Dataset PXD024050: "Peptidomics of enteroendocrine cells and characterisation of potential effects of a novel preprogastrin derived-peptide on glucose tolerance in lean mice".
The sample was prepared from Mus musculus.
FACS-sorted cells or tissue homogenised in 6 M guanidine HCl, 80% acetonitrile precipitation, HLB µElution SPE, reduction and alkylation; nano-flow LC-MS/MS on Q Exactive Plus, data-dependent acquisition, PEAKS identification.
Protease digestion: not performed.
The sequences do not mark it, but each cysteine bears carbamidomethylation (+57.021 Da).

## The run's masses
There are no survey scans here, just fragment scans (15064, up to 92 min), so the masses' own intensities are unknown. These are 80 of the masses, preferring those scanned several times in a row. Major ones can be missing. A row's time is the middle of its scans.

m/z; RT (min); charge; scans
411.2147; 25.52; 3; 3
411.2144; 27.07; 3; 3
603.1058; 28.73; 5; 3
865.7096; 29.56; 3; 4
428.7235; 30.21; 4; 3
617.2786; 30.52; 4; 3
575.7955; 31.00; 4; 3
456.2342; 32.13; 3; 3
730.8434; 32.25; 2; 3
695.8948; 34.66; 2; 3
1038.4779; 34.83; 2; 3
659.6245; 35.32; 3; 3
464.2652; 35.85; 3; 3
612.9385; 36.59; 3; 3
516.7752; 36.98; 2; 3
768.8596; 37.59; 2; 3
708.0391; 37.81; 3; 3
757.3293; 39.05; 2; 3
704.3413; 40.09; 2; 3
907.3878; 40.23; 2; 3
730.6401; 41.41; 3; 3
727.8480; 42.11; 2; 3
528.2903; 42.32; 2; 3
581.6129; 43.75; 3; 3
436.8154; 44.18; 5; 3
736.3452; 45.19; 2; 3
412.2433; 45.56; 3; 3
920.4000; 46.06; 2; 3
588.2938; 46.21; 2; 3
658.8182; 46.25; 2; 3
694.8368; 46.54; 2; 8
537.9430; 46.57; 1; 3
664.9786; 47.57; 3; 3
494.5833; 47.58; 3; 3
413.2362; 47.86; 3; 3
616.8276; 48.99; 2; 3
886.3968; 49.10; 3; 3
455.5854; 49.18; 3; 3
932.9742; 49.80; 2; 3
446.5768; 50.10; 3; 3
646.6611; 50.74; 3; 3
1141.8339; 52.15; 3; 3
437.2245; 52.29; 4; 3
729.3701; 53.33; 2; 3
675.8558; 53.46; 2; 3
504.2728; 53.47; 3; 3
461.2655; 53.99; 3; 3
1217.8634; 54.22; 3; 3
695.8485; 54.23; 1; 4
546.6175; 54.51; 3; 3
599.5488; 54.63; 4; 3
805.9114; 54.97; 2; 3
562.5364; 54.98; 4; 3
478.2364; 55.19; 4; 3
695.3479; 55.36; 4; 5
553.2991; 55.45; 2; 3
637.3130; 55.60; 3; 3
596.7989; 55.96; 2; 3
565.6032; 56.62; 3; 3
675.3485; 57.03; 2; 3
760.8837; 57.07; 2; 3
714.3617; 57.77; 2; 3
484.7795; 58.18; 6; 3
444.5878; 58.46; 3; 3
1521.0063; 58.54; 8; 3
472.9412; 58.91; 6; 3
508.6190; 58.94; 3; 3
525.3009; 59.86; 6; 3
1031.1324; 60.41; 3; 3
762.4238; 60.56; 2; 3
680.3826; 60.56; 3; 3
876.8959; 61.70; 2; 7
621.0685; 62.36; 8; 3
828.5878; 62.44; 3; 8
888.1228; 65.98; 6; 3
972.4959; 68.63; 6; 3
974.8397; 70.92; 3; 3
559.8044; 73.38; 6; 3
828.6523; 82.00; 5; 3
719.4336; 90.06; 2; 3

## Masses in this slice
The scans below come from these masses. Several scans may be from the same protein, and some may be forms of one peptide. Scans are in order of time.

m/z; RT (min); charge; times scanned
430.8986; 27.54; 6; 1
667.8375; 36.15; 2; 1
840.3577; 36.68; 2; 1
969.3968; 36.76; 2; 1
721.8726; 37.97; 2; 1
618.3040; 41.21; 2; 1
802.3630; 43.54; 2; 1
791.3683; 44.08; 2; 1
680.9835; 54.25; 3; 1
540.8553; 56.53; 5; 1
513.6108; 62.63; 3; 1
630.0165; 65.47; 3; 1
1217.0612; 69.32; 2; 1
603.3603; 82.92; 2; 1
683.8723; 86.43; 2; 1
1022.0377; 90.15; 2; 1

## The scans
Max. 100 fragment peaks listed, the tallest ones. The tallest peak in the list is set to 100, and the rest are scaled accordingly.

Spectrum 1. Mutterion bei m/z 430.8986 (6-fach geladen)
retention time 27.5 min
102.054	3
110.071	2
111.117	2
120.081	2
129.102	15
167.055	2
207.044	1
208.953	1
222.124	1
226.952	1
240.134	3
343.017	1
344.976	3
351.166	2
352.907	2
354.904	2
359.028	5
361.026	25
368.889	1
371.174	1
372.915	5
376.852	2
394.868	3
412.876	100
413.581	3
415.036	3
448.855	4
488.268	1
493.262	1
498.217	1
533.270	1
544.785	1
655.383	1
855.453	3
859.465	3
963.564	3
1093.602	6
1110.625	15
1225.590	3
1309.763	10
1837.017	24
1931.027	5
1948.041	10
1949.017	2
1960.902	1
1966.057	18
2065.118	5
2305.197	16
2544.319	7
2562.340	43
Call: EKEEVEFRSHAKFAGPRPRGPR
How sure: high
Not ruled out: n/a
Protein: Gastric inhibitory polypeptide (Gip, P48756)
Fragment assignments: 1837.017 y16, 1966.057 y17, 2305.197 y20-18, 1110.625 y10, 1948.041 y17-18, 1309.763 y12, 1093.602 y10-17, 2065.118 y18, 963.564 y9, 102.054 a1, 240.134 b2-18, 413.581 y11^3, 120.081 imm(F), 1949.017 y17-17, 110.071 imm(H), 498.217 b4-18, 655.383 y12^2

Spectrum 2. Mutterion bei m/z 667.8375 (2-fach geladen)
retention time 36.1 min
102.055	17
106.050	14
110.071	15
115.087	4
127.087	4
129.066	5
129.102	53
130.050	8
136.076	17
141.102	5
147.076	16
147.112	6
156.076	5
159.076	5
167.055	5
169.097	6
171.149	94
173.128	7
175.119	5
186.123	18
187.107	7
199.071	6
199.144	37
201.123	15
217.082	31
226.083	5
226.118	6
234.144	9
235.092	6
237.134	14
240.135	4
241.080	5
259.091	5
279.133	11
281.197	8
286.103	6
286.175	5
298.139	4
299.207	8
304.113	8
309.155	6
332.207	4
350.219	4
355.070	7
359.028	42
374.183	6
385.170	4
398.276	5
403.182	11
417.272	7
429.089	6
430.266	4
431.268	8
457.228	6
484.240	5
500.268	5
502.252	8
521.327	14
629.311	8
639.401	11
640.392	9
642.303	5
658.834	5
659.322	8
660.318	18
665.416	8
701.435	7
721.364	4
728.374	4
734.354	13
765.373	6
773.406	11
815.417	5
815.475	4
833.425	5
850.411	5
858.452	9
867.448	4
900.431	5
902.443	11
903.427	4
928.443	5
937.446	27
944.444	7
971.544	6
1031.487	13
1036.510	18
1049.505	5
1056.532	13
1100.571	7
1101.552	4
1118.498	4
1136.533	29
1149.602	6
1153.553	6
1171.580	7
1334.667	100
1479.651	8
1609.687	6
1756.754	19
Call: VVSSEVKEIEES
How sure: very high
Not ruled out: n/a
Protein: Keratin, type I cytoskeletal 20 (Krt20, Q9D312) (or a close relative)
Fragment assignments: 1334.667 parent, 171.149 a2, 199.144 b2, 217.082 y2-18, 1136.533 y10, 102.055 imm(E), 106.050 y1, 1031.487 y9-18, 734.354 y6, 403.182 VSSE internal, 858.452 b8, 304.113 SSE internal, 659.322 parent-17^2, 502.252 b5, 1100.571 b10, 944.444 y8-18, 235.092 y2, 286.103 SSE-18 internal, 971.544 b9, 1049.505 y9, 500.268 KEIE internal, 833.425 y7, 658.834 parent-18^2, 286.175 b3, 815.417 y7-18, 484.240 b5-18

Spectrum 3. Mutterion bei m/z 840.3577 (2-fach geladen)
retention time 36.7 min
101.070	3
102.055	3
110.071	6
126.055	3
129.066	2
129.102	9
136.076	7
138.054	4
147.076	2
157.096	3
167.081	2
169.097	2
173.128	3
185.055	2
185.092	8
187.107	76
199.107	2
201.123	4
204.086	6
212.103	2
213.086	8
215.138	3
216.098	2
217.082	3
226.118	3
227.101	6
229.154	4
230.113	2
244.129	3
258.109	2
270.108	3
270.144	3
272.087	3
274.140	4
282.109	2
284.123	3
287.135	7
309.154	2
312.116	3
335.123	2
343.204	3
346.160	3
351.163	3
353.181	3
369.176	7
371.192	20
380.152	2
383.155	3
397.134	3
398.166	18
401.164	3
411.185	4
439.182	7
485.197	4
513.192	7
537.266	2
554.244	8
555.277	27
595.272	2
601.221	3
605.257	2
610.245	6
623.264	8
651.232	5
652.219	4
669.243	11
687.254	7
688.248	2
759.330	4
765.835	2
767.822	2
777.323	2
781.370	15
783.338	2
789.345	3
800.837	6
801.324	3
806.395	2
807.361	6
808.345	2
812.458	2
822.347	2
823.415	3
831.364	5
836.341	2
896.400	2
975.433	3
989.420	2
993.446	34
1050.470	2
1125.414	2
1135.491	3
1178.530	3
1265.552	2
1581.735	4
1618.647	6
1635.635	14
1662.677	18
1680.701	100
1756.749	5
Call: DSSPDGQPDPEPSPSPA
How sure: very high
Not ruled out: n/a
Protein: Sulfotransferase 2B1 (Sult2b1, O35400)
Fragment assignments: 187.107 y2, 993.446 y10, 555.277 y6, 371.192 y4, 398.166 PDGQ internal, 781.370 y8, 669.243 b7-18, 623.264 PDPEPS internal, 439.182 PDPE internal, 687.254 b7, 369.176 PSPS internal, 610.245 PDGQPD internal, 274.140 y3, 411.185 PEPS internal, 102.055 imm(E), 1178.530 y12, 975.433 y10-18, 101.070 imm(Q), 272.087 b3-18, 353.181 y4-18, 270.108 PDG internal, 169.097 y2-18, 537.266 y6-18, 595.272 PEPSPS internal, 185.055 b2-18, 896.400 y9

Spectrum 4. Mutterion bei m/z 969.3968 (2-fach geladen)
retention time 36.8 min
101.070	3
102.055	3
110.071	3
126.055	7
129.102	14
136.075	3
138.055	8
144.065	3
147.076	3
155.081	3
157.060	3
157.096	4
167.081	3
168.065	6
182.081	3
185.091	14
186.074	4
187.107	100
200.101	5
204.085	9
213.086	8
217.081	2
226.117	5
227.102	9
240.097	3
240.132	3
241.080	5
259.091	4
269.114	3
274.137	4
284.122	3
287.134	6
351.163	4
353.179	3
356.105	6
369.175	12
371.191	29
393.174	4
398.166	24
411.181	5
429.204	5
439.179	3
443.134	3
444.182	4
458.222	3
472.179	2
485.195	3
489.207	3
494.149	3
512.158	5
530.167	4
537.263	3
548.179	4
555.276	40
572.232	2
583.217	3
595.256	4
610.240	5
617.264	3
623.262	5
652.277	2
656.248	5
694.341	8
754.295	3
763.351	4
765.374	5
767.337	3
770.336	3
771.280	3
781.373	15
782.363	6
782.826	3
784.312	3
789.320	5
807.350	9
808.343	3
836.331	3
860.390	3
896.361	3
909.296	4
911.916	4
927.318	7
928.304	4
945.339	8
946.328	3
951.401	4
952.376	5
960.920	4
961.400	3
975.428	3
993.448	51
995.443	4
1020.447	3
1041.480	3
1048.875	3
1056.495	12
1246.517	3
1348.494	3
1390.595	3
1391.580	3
Against scan 3, this peptide measures about 258.08 Da heavier. Shared peaks include that scan's y2, y3, y4, y6, y8 and y10. Moved by the same mass: scan 3's b7 to 945.339 (b9 here).
Call: EEDSSPDGQPDPEPSPSPA
How sure: very high
Not ruled out: n/a
Protein: Sulfotransferase 2B1 (Sult2b1, O35400)
Fragment assignments: 187.107 y2, 993.448 y10, 555.276 y6, 371.191 y4, 398.166 PDGQ internal, 781.373 y8, 185.091 SP internal, 369.175 PSPS internal, 227.102 PE internal, 213.086 PD internal, 945.339 b9, 356.105 b3-18, 226.117 QP internal, 610.240 PDGQPD internal, 623.262 PDPEPS internal, 241.080 b2-18, 274.137 y3, 259.091 b2, 157.096 SP-28 internal, 530.167 b5-18, 763.351 y8-18, 548.179 b5, 928.304 b9-17, 1390.595 y14, 458.222 y5, 439.179 PDPE internal, 537.263 y6-18, 975.428 y10-18, 443.134 b4-18, 353.179 y4-18, 101.070 imm(Q), 102.055 a1, 167.081 SP-18 internal

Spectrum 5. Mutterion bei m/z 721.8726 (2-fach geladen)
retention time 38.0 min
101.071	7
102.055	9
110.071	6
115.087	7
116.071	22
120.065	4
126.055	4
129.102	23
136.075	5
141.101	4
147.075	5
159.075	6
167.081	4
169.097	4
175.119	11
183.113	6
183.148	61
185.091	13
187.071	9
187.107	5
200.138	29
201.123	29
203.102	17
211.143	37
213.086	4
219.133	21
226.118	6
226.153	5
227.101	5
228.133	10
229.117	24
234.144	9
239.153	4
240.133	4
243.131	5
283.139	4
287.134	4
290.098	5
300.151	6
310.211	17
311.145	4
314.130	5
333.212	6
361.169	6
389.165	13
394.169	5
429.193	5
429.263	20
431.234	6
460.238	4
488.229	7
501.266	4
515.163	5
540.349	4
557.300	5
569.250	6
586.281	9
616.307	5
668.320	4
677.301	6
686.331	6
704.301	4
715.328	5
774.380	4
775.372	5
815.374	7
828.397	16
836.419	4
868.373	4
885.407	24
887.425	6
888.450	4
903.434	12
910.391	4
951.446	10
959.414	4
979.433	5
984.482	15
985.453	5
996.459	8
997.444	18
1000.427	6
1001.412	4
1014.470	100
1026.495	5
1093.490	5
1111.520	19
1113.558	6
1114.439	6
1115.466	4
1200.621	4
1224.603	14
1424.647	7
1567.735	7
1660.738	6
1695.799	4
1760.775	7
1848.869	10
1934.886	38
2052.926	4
Call: GELEKEEAQPIVT
How sure: very high
Not ruled out: n/a
Protein: Heterogeneous nuclear ribonucleoprotein U-like protein 2 (Hnrnpul2, Q00PI9)
Fragment assignments: 1014.470 b9, 201.123 y2-18, 219.133 y2, 429.263 y4, 1111.520 b10, 997.444 b9-17, 310.211 PIV internal, 1224.603 b11, 187.071 b2, 102.055 y1-18, 996.459 b9-18, 101.071 imm(Q), 815.374 b7, 686.331 b6, 300.151 b3, 159.075 a2, 429.193 b4, 668.320 b6-18, 120.065 y1

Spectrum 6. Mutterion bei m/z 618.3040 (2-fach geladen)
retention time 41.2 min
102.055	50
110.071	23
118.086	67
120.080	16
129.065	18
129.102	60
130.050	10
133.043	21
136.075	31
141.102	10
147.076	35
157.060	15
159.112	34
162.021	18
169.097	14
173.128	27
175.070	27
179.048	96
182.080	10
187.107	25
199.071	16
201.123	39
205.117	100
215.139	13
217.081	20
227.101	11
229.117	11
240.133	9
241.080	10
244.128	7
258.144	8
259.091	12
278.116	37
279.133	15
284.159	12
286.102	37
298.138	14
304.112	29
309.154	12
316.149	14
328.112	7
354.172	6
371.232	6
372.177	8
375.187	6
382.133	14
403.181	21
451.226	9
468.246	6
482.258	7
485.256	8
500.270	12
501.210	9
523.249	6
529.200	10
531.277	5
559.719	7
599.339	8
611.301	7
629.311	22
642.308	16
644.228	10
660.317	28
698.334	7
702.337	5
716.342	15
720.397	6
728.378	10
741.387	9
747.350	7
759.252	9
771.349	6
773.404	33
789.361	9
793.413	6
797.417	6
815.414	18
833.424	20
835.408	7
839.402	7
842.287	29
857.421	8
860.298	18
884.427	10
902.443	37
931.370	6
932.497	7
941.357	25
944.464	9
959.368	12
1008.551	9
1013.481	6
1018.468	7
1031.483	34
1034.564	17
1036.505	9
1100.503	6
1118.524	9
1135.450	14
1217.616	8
Call: SSEVKEIEESV
How sure: very high
Not ruled out: n/a
Protein: Keratin, type I cytoskeletal 20 (Krt20, Q9D312) (or a close relative)
Fragment assignments: 205.117 y2, 118.086 y1, 102.055 imm(E), 286.102 b3-18, 902.443 b8, 147.076 a2, 1031.483 b9, 773.404 b7, 304.112 b3, 660.317 b6, 175.070 b2, 187.107 y2-18, 403.181 b4, 833.424 y7, 815.414 y7-18, 642.308 b6-18, 157.060 b2-18, 316.149 y3-18, 500.270 KEIE internal, 884.427 b8-18, 1118.524 b10, 372.177 EIE internal, 932.497 y8, 1100.503 b10-18, 1013.481 b9-18, 375.187 a4, 531.277 b5

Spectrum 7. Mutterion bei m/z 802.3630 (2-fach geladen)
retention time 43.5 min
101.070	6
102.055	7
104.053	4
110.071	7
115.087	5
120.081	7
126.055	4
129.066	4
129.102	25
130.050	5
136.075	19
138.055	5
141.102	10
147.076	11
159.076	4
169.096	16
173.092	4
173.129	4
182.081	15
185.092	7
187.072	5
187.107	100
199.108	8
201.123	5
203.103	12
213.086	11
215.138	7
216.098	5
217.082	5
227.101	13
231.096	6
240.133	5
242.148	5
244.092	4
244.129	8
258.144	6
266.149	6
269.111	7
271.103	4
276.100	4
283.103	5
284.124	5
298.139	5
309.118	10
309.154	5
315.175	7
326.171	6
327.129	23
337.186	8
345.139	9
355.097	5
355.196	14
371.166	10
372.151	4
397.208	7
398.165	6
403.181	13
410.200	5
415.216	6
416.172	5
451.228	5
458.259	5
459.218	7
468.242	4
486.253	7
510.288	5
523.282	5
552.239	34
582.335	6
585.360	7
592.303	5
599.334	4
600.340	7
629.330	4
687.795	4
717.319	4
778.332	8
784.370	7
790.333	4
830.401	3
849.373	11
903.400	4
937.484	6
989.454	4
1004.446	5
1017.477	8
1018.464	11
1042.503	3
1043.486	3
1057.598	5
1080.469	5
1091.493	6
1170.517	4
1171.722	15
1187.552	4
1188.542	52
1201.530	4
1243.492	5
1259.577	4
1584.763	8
Call: ETNAPSTIRDYSSY
How sure: very high
Not ruled out: n/a
Protein: Keratin, type I cytoskeletal 20 (Krt20, Q9D312) (or a close relative)
Fragment assignments: 1188.542 y10, 327.129 b3-18, 136.075 imm(Y), 182.081 y1, 203.103 a2, 213.086 b2-18, 345.139 b3, 102.055 a1, 269.111 y2, 231.096 b2, 1091.493 y9, 398.165 b4-18, 416.172 b4, 1004.446 y8, 1259.577 y11, 903.400 y7, 1170.517 y10-18, 790.333 y6

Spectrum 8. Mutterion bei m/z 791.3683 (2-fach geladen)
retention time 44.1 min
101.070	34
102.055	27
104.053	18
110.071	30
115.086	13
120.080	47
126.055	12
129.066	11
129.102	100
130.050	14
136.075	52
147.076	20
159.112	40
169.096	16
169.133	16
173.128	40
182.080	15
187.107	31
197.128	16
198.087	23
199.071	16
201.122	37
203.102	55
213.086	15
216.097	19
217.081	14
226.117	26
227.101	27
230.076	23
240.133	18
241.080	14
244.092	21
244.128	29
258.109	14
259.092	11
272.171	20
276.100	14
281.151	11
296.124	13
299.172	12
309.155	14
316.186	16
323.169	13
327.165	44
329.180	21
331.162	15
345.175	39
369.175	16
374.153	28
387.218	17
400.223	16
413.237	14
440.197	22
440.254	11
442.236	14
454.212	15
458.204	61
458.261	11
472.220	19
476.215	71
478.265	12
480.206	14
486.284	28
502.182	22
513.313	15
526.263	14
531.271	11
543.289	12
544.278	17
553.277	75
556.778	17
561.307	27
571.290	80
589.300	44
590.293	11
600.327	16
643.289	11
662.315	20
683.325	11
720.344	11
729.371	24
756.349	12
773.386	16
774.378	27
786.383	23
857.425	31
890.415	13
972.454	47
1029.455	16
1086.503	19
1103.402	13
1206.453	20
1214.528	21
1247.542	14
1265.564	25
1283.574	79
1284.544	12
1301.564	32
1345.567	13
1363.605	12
Call: RMVVNEGADGGQSVY
How sure: very high
Not ruled out: n/a
Protein: Adenosine 5'-monophosphoramidase HINT1 (Hint1, P70349)
Fragment assignments: 1283.574 b13-18, 136.075 imm(Y), 972.454 b9, 101.070 imm(Q), 857.425 b8, 486.284 b4, 102.055 imm(E), 729.371 b6, 786.383 b7, 1086.503 b11, 104.053 imm(M), 387.218 b3, 600.327 b5, 182.080 y1, 1284.544 b13-17, 281.151 y2

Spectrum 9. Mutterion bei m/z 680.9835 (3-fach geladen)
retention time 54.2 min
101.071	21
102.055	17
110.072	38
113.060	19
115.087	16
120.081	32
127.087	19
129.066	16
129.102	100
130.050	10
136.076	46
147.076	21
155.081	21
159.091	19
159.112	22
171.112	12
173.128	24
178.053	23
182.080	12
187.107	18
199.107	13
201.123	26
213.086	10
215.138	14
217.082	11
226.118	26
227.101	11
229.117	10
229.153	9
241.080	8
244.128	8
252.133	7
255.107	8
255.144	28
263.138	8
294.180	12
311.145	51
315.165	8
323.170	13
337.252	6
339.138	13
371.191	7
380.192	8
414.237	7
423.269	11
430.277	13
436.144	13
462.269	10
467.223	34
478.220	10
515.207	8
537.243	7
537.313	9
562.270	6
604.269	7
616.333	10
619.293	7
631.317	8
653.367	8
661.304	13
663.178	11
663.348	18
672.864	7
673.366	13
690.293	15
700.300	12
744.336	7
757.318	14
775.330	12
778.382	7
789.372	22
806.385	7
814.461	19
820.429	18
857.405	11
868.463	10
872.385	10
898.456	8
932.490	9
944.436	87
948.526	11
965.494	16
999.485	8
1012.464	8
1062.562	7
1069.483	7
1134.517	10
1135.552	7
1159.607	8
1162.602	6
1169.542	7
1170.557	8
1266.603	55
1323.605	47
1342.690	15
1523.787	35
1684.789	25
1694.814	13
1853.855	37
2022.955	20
Call: AGGGGGPTYGPPQPWGHPDVH
How sure: high
Not ruled out: n/a
Protein: Serrate RNA effector molecule homolog (Srrt, Q99MR6)
Fragment assignments: 944.436 y8, 1266.603 y11, 1323.605 y12, 136.076 imm(Y), 110.072 imm(H), 467.223 y4, 255.144 y2, 1684.789 y15, 101.071 a2, 159.091 imm(W), 129.066 b2, 690.293 PWGHPD internal, 757.318 b10-18, 323.170 PPQ internal, 661.304 y6, 339.138 b6-18, 775.330 b10, 700.300 b9-18, 478.220 PWGH internal, 872.385 b11, 380.192 GPPQ internal, 252.133 GPP internal, 537.243 b8-18, 1169.542 y10

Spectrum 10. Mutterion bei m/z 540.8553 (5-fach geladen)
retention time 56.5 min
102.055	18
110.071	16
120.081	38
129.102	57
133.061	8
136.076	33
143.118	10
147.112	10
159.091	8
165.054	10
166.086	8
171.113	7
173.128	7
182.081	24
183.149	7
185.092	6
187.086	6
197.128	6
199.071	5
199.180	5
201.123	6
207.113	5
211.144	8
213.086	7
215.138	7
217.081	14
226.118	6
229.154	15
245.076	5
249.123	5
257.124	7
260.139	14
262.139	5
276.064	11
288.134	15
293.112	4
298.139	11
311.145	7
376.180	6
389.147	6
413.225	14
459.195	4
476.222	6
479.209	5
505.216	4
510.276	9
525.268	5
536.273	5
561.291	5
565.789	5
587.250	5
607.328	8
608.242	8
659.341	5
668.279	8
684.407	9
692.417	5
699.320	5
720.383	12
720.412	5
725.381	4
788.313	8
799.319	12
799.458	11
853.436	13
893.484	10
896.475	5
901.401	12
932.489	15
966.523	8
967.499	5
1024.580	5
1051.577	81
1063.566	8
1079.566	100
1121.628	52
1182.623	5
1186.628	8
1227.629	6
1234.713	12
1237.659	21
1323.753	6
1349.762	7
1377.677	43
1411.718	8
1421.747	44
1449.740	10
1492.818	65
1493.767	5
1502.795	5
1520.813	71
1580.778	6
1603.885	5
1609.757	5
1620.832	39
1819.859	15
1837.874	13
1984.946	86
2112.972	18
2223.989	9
Call: TWGNQEFEQSKRKNPAMYENDK
How sure: very high
Not ruled out: n/a
Protein: Cytochrome b-c1 complex subunit 8 (Uqcrq, Q9CQ69)
Fragment assignments: 1984.946 y16, 129.102 y1-18, 120.081 imm(F), 136.076 imm(Y), 102.055 imm(E), 288.134 b2, 1819.859 y15-18, 260.139 a2, 1837.874 y15, 799.319 y6, 147.112 y1, 2223.989 y18-18, 668.279 y5, 159.091 imm(W), 376.180 y3, 1580.778 y13, 587.250 b5, 1493.767 y12, 262.139 y2, 505.216 y4, 459.195 b4

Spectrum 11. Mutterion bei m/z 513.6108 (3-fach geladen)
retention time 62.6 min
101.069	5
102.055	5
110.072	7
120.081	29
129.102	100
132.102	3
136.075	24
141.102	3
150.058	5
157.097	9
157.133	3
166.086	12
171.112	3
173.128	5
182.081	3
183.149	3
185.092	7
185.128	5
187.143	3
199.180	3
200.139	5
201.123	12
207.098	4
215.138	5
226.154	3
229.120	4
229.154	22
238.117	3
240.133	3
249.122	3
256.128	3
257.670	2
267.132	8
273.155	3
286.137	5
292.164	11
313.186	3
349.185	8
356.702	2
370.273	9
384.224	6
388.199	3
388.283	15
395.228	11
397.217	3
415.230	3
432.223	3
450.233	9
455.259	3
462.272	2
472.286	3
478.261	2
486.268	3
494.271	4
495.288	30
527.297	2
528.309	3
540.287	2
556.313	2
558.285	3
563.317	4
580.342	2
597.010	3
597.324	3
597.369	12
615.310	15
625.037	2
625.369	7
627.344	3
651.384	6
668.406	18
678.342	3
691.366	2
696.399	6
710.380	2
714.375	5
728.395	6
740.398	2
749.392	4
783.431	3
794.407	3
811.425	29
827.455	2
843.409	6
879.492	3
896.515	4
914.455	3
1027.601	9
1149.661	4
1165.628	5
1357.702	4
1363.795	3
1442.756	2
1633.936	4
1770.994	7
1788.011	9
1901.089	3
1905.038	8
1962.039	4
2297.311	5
Call: PSAKQLADIGYKTF
How sure: very high
Not ruled out: n/a
Protein: Cytochrome c oxidase assembly protein COX14 (Cox14, Q8BH51)
Fragment assignments: 811.425 b8, 120.081 imm(F), 136.075 imm(Y), 668.406 a7, 615.310 y5, 166.086 y1, 597.369 a6, 395.228 y3, 157.097 a2, 450.233 GYKT internal, 267.132 y2, 349.185 GYK internal, 625.369 b6, 185.092 b2, 843.409 y7, 696.399 b7, 384.224 b4, 728.395 y6, 101.069 imm(Q), 286.137 DIG internal, 494.271 b5-18, 794.407 b8-17, 914.455 y8, 238.117 b3-18, 256.128 b3, 313.186 b6^2, 249.122 y2-18, 558.285 y4, 397.217 b8-18^2, 415.230 SAKQ internal, 783.431 a8, 462.272 IGYK internal, 710.380 y6-18, 540.287 y4-18

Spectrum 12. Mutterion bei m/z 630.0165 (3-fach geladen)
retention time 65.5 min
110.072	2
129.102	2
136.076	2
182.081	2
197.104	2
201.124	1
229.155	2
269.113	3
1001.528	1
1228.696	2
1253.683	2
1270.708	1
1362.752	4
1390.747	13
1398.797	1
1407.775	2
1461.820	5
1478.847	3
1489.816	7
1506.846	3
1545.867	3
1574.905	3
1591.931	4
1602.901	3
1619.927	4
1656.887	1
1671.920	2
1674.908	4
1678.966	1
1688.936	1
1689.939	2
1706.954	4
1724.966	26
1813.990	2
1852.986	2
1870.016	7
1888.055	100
Call: GREFGNLARIRHVISY
How sure: very high
Not ruled out: n/a
Protein: Cytochrome b-c1 complex subunit 8 (Uqcrq, Q9CQ69)
Fragment assignments: 1390.747 b12-17, 1489.816 b13-17, 1674.908 y14, 1591.931 a14, 1706.954 b15, 1619.927 b14, 1602.901 b14-17, 269.113 y2, 1545.867 y13, 1478.847 a13, 1506.846 b13, 197.104 b2-17, 1813.990 y15-17, 182.081 y1, 110.072 imm(H), 1253.683 b11-17, 1689.939 b15-17, 136.076 imm(Y), 1407.775 b12, 1270.708 b11, 1398.797 y12, 1688.936 b15-18, 1001.528 b9, 1678.966 a15, 1656.887 y14-18

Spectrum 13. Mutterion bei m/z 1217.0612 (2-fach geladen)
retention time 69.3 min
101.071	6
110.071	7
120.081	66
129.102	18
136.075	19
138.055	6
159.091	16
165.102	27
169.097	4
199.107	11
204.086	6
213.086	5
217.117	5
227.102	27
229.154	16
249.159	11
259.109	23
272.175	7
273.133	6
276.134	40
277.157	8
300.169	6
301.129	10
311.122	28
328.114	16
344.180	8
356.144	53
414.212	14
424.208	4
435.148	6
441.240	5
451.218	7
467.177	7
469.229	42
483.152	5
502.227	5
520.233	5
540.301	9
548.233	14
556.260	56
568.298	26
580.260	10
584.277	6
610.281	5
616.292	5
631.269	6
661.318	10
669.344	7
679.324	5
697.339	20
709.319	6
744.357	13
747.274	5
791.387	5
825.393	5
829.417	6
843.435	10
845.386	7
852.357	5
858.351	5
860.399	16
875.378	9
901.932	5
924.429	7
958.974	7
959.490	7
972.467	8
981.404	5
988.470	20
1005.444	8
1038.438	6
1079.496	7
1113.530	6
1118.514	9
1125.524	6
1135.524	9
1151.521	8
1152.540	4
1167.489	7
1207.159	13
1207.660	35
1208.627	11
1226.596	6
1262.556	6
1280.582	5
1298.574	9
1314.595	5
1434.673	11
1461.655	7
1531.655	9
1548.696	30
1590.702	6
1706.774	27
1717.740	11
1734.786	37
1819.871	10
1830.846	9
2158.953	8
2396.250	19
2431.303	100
Call: FQPEELVEYKSCAQNWIYE
How sure: very high
Not ruled out: n/a
Protein: Nucleoside diphosphate kinase A (Nme1, P15532)
Fragment assignments: 120.081 imm(F), 356.144 PEE internal, 469.229 PEEL internal, 276.134 b2, 311.122 y2, 568.298 PEELV internal, 259.109 b2-17, 697.339 PEELVE internal, 136.075 imm(Y), 159.091 imm(W), 414.212 NWI internal, 744.357 b6, 843.435 b7, 1118.514 b9-17, 1135.524 b9, 1298.574 y10, 1005.444 b16^2, 972.467 b8, 1079.496 y17^2, 1461.655 y11, 845.386 y13^2, 101.071 imm(Q), 1590.702 y12, 631.269 b5, 1280.582 y10-18, 901.932 y14^2, 502.227 b4, 610.281 y4, 424.208 y3

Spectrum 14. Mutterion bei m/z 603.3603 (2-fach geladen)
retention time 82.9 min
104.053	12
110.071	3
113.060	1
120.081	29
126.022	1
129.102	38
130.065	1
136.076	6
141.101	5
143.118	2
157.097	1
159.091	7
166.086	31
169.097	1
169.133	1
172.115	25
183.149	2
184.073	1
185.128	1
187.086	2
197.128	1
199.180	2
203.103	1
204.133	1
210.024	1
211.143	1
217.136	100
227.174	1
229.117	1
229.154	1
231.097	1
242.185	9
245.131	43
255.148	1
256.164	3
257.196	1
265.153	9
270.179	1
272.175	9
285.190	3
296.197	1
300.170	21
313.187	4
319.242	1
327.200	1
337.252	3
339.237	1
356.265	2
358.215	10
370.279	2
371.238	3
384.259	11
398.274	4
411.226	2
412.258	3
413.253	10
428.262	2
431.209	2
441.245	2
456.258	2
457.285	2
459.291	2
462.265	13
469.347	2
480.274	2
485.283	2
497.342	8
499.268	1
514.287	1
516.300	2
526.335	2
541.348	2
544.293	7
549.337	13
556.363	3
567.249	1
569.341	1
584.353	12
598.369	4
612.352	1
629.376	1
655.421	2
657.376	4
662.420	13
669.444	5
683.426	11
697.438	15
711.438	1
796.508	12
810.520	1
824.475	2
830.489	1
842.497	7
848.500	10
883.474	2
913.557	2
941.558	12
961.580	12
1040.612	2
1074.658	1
Call: MILWLKGVVF
How sure: very high
Not ruled out: n/a
Protein: Chloride intracellular channel protein 4 (Clic4, Q9QYB1) (or a close relative)
Fragment assignments: 217.136 a2, 245.131 b2, 129.102 GV-28 internal, 166.086 y1, 120.081 imm(F), 300.170 LW internal, 662.420 y6, 549.337 y5, 104.053 imm(M), 961.580 y8, 941.558 b8, 384.259 KGVV internal, 848.500 y7, 358.215 b3, 413.253 ILW internal, 265.153 y2, 272.175 LW-28 internal, 242.185 LK internal, 842.497 b7, 159.091 imm(W), 544.293 b4, 398.274 LKGV internal, 657.376 b5, 285.190 KGV internal, 256.164 GVV internal, 485.283 WLKG internal, 516.300 a4, 428.262 WLK internal, 541.348 LWLK internal, 526.335 ILWL internal, 199.180 IL-28 internal, 824.475 b7-18, 157.097 GV internal, 227.174 IL internal, 1074.658 y9

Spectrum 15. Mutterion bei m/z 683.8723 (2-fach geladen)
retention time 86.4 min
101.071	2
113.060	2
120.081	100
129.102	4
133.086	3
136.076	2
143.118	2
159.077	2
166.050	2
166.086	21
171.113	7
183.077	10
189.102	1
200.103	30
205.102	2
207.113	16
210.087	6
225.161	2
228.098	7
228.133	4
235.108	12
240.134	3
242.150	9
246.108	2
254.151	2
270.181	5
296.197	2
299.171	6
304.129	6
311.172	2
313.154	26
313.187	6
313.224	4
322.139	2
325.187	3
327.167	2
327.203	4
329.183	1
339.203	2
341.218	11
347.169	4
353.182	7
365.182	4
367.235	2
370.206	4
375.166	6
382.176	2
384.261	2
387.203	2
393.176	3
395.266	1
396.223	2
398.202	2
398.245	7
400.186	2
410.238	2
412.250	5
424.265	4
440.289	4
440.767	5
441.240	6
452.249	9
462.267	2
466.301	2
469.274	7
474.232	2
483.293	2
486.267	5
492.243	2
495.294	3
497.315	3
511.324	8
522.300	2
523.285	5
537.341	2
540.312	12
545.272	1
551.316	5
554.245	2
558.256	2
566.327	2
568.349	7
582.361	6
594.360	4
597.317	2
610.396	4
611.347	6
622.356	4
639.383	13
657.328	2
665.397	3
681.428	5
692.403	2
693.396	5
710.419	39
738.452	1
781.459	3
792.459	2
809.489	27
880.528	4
Call: AQLGAVVAVASSFF
How sure: very high
Not ruled out: n/a
Protein: Erlin-2 (Erlin2, Q8BFZ9)
Fragment assignments: 120.081 imm(F), 710.419 b8, 200.103 b2, 809.489 b9, 313.154 y2, 166.086 y1, 207.113 SF-28 internal, 639.383 b7, 235.108 SF internal, 540.312 b6, 341.218 LGAV internal, 183.077 b2-17, 242.150 QL internal, 353.182 b4-17, 171.113 LG internal, 228.098 ASS-18 internal, 304.129 SSF-18 internal, 313.187 b3, 299.171 QLG internal, 441.240 b5, 523.285 b6-17, 693.396 b8-17, 270.181 AVV internal, 880.528 b10, 622.356 b7-17, 370.206 b4, 228.133 GAV internal, 327.203 GAVV internal, 393.176 ASSF internal, 792.459 b9-17, 143.118 LG-28 internal, 382.176 y3-18, 558.256 y5, 692.403 b8-18, 159.077 AS internal, 322.139 SSF internal, 400.186 y3, 657.328 y6, 246.108 ASS internal, 101.071 imm(Q), 522.300 b6-18, 329.183 AVAS internal

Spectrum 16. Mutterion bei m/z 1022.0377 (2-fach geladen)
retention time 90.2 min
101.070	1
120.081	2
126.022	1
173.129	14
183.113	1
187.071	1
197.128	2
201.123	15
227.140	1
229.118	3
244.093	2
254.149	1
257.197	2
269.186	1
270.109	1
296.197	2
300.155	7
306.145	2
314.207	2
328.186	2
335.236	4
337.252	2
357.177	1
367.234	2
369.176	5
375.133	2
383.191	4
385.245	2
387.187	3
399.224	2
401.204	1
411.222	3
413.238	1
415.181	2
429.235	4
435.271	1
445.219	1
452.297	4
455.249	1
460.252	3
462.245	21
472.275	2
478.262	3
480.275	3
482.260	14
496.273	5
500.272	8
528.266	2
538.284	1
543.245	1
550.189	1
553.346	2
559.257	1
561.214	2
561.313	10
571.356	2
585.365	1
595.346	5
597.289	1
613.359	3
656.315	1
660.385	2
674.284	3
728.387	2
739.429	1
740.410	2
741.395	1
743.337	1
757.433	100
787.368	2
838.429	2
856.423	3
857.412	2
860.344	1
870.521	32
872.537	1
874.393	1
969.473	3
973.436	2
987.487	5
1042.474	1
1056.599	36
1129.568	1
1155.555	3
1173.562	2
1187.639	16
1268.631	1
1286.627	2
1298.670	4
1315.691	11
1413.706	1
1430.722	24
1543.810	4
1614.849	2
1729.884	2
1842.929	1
Call: TVLDAIDQMWLPVVRTW
How sure: very high
Not ruled out: n/a
Protein: Phosphoglycerate mutase 1 (Pgam1, Q9DBJ1)
Fragment assignments: 757.433 y6, 1056.599 y8, 870.521 y7, 1430.722 y11, 462.245 y3, 1187.639 y9, 201.123 b2, 482.260 b5-18, 173.129 a2, 1315.691 y10, 561.313 y4, 500.272 b5, 300.155 LDA internal, 987.487 b9, 595.346 b6-18, 429.235 b4, 1298.670 y10-17, 1543.810 y12, 452.297 PVVR internal, 969.473 b9-18, 613.359 b6, 1155.555 b10-18, 411.222 b4-18, 229.118 LD internal, 838.429 b8-18, 1173.562 b10, 740.410 y6-17, 728.387 b7, 244.093 DQ internal, 528.266 MWLP internal, 314.207 b3, 660.385 y5, 296.197 b3-18, 1614.849 y13, 472.275 a5, 415.181 DAID internal, 328.186 VLD internal, 375.133 DQM internal, 1729.884 y14, 197.128 PV internal, 553.346 PVVRT internal, 399.224 VLDA internal, 561.214 DQMW internal, 306.145 y2, 413.238 LDAI internal, 585.365 a6, 357.177 IDQ internal, 739.429 y6-18, 183.113 b2-18, 101.070 imm(Q), 1413.706 y11-17, 445.219 y3-17, 1268.631 b11-18, 187.071 DA internal

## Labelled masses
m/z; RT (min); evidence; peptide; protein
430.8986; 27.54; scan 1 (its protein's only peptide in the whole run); EKEEVEFRSHAKFAGPRPRGPR; Gip (rests on one peptide)
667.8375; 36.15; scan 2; VVSSEVKEIEES; Krt20 (or a close relative)
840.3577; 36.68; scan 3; DSSPDGQPDPEPSPSPA; Sult2b1
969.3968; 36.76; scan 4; EEDSSPDGQPDPEPSPSPA; Sult2b1
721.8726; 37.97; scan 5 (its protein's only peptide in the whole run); GELEKEEAQPIVT; Hnrnpul2 (rests on one peptide)
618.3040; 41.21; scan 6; SSEVKEIEESV; Krt20 (or a close relative)
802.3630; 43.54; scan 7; ETNAPSTIRDYSSY; Krt20 (or a close relative)
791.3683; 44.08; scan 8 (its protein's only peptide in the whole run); RMVVNEGADGGQSVY; Hint1 (rests on one peptide)
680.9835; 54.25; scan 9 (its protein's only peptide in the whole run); AGGGGGPTYGPPQPWGHPDVH; Srrt (rests on one peptide)
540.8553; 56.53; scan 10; TWGNQEFEQSKRKNPAMYENDK; Uqcrq
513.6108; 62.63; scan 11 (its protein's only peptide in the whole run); PSAKQLADIGYKTF; Cox14 (rests on one peptide)
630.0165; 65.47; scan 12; GREFGNLARIRHVISY; Uqcrq
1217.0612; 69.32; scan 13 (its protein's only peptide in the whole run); FQPEELVEYKSCAQNWIYE; Nme1 (rests on one peptide)
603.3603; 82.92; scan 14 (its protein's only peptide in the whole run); MILWLKGVVF; Clic4 (or a close relative) (rests on one peptide)
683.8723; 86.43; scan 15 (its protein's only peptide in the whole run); AQLGAVVAVASSFF; Erlin2 (rests on one peptide)
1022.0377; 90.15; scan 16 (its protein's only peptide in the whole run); TVLDAIDQMWLPVVRTW; Pgam1 (rests on one peptide)

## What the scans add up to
- Scans 2, 6 and 7: 3 peptides of Keratin, type I cytoskeletal 20 (Krt20, Q9D312). These scans cover residues 114-127 and 419-431 of its 431 residues.
- Scans 3 and 4: 2 peptides of Sulfotransferase 2B1 (Sult2b1, O35400). These scans cover residues 310-328 of its 338 residues.
- Scans 10 and 12: 2 peptides of Cytochrome b-c1 complex subunit 8 (Uqcrq, Q9CQ69). These scans cover residues 2-17 and 61-82 of its 82 residues.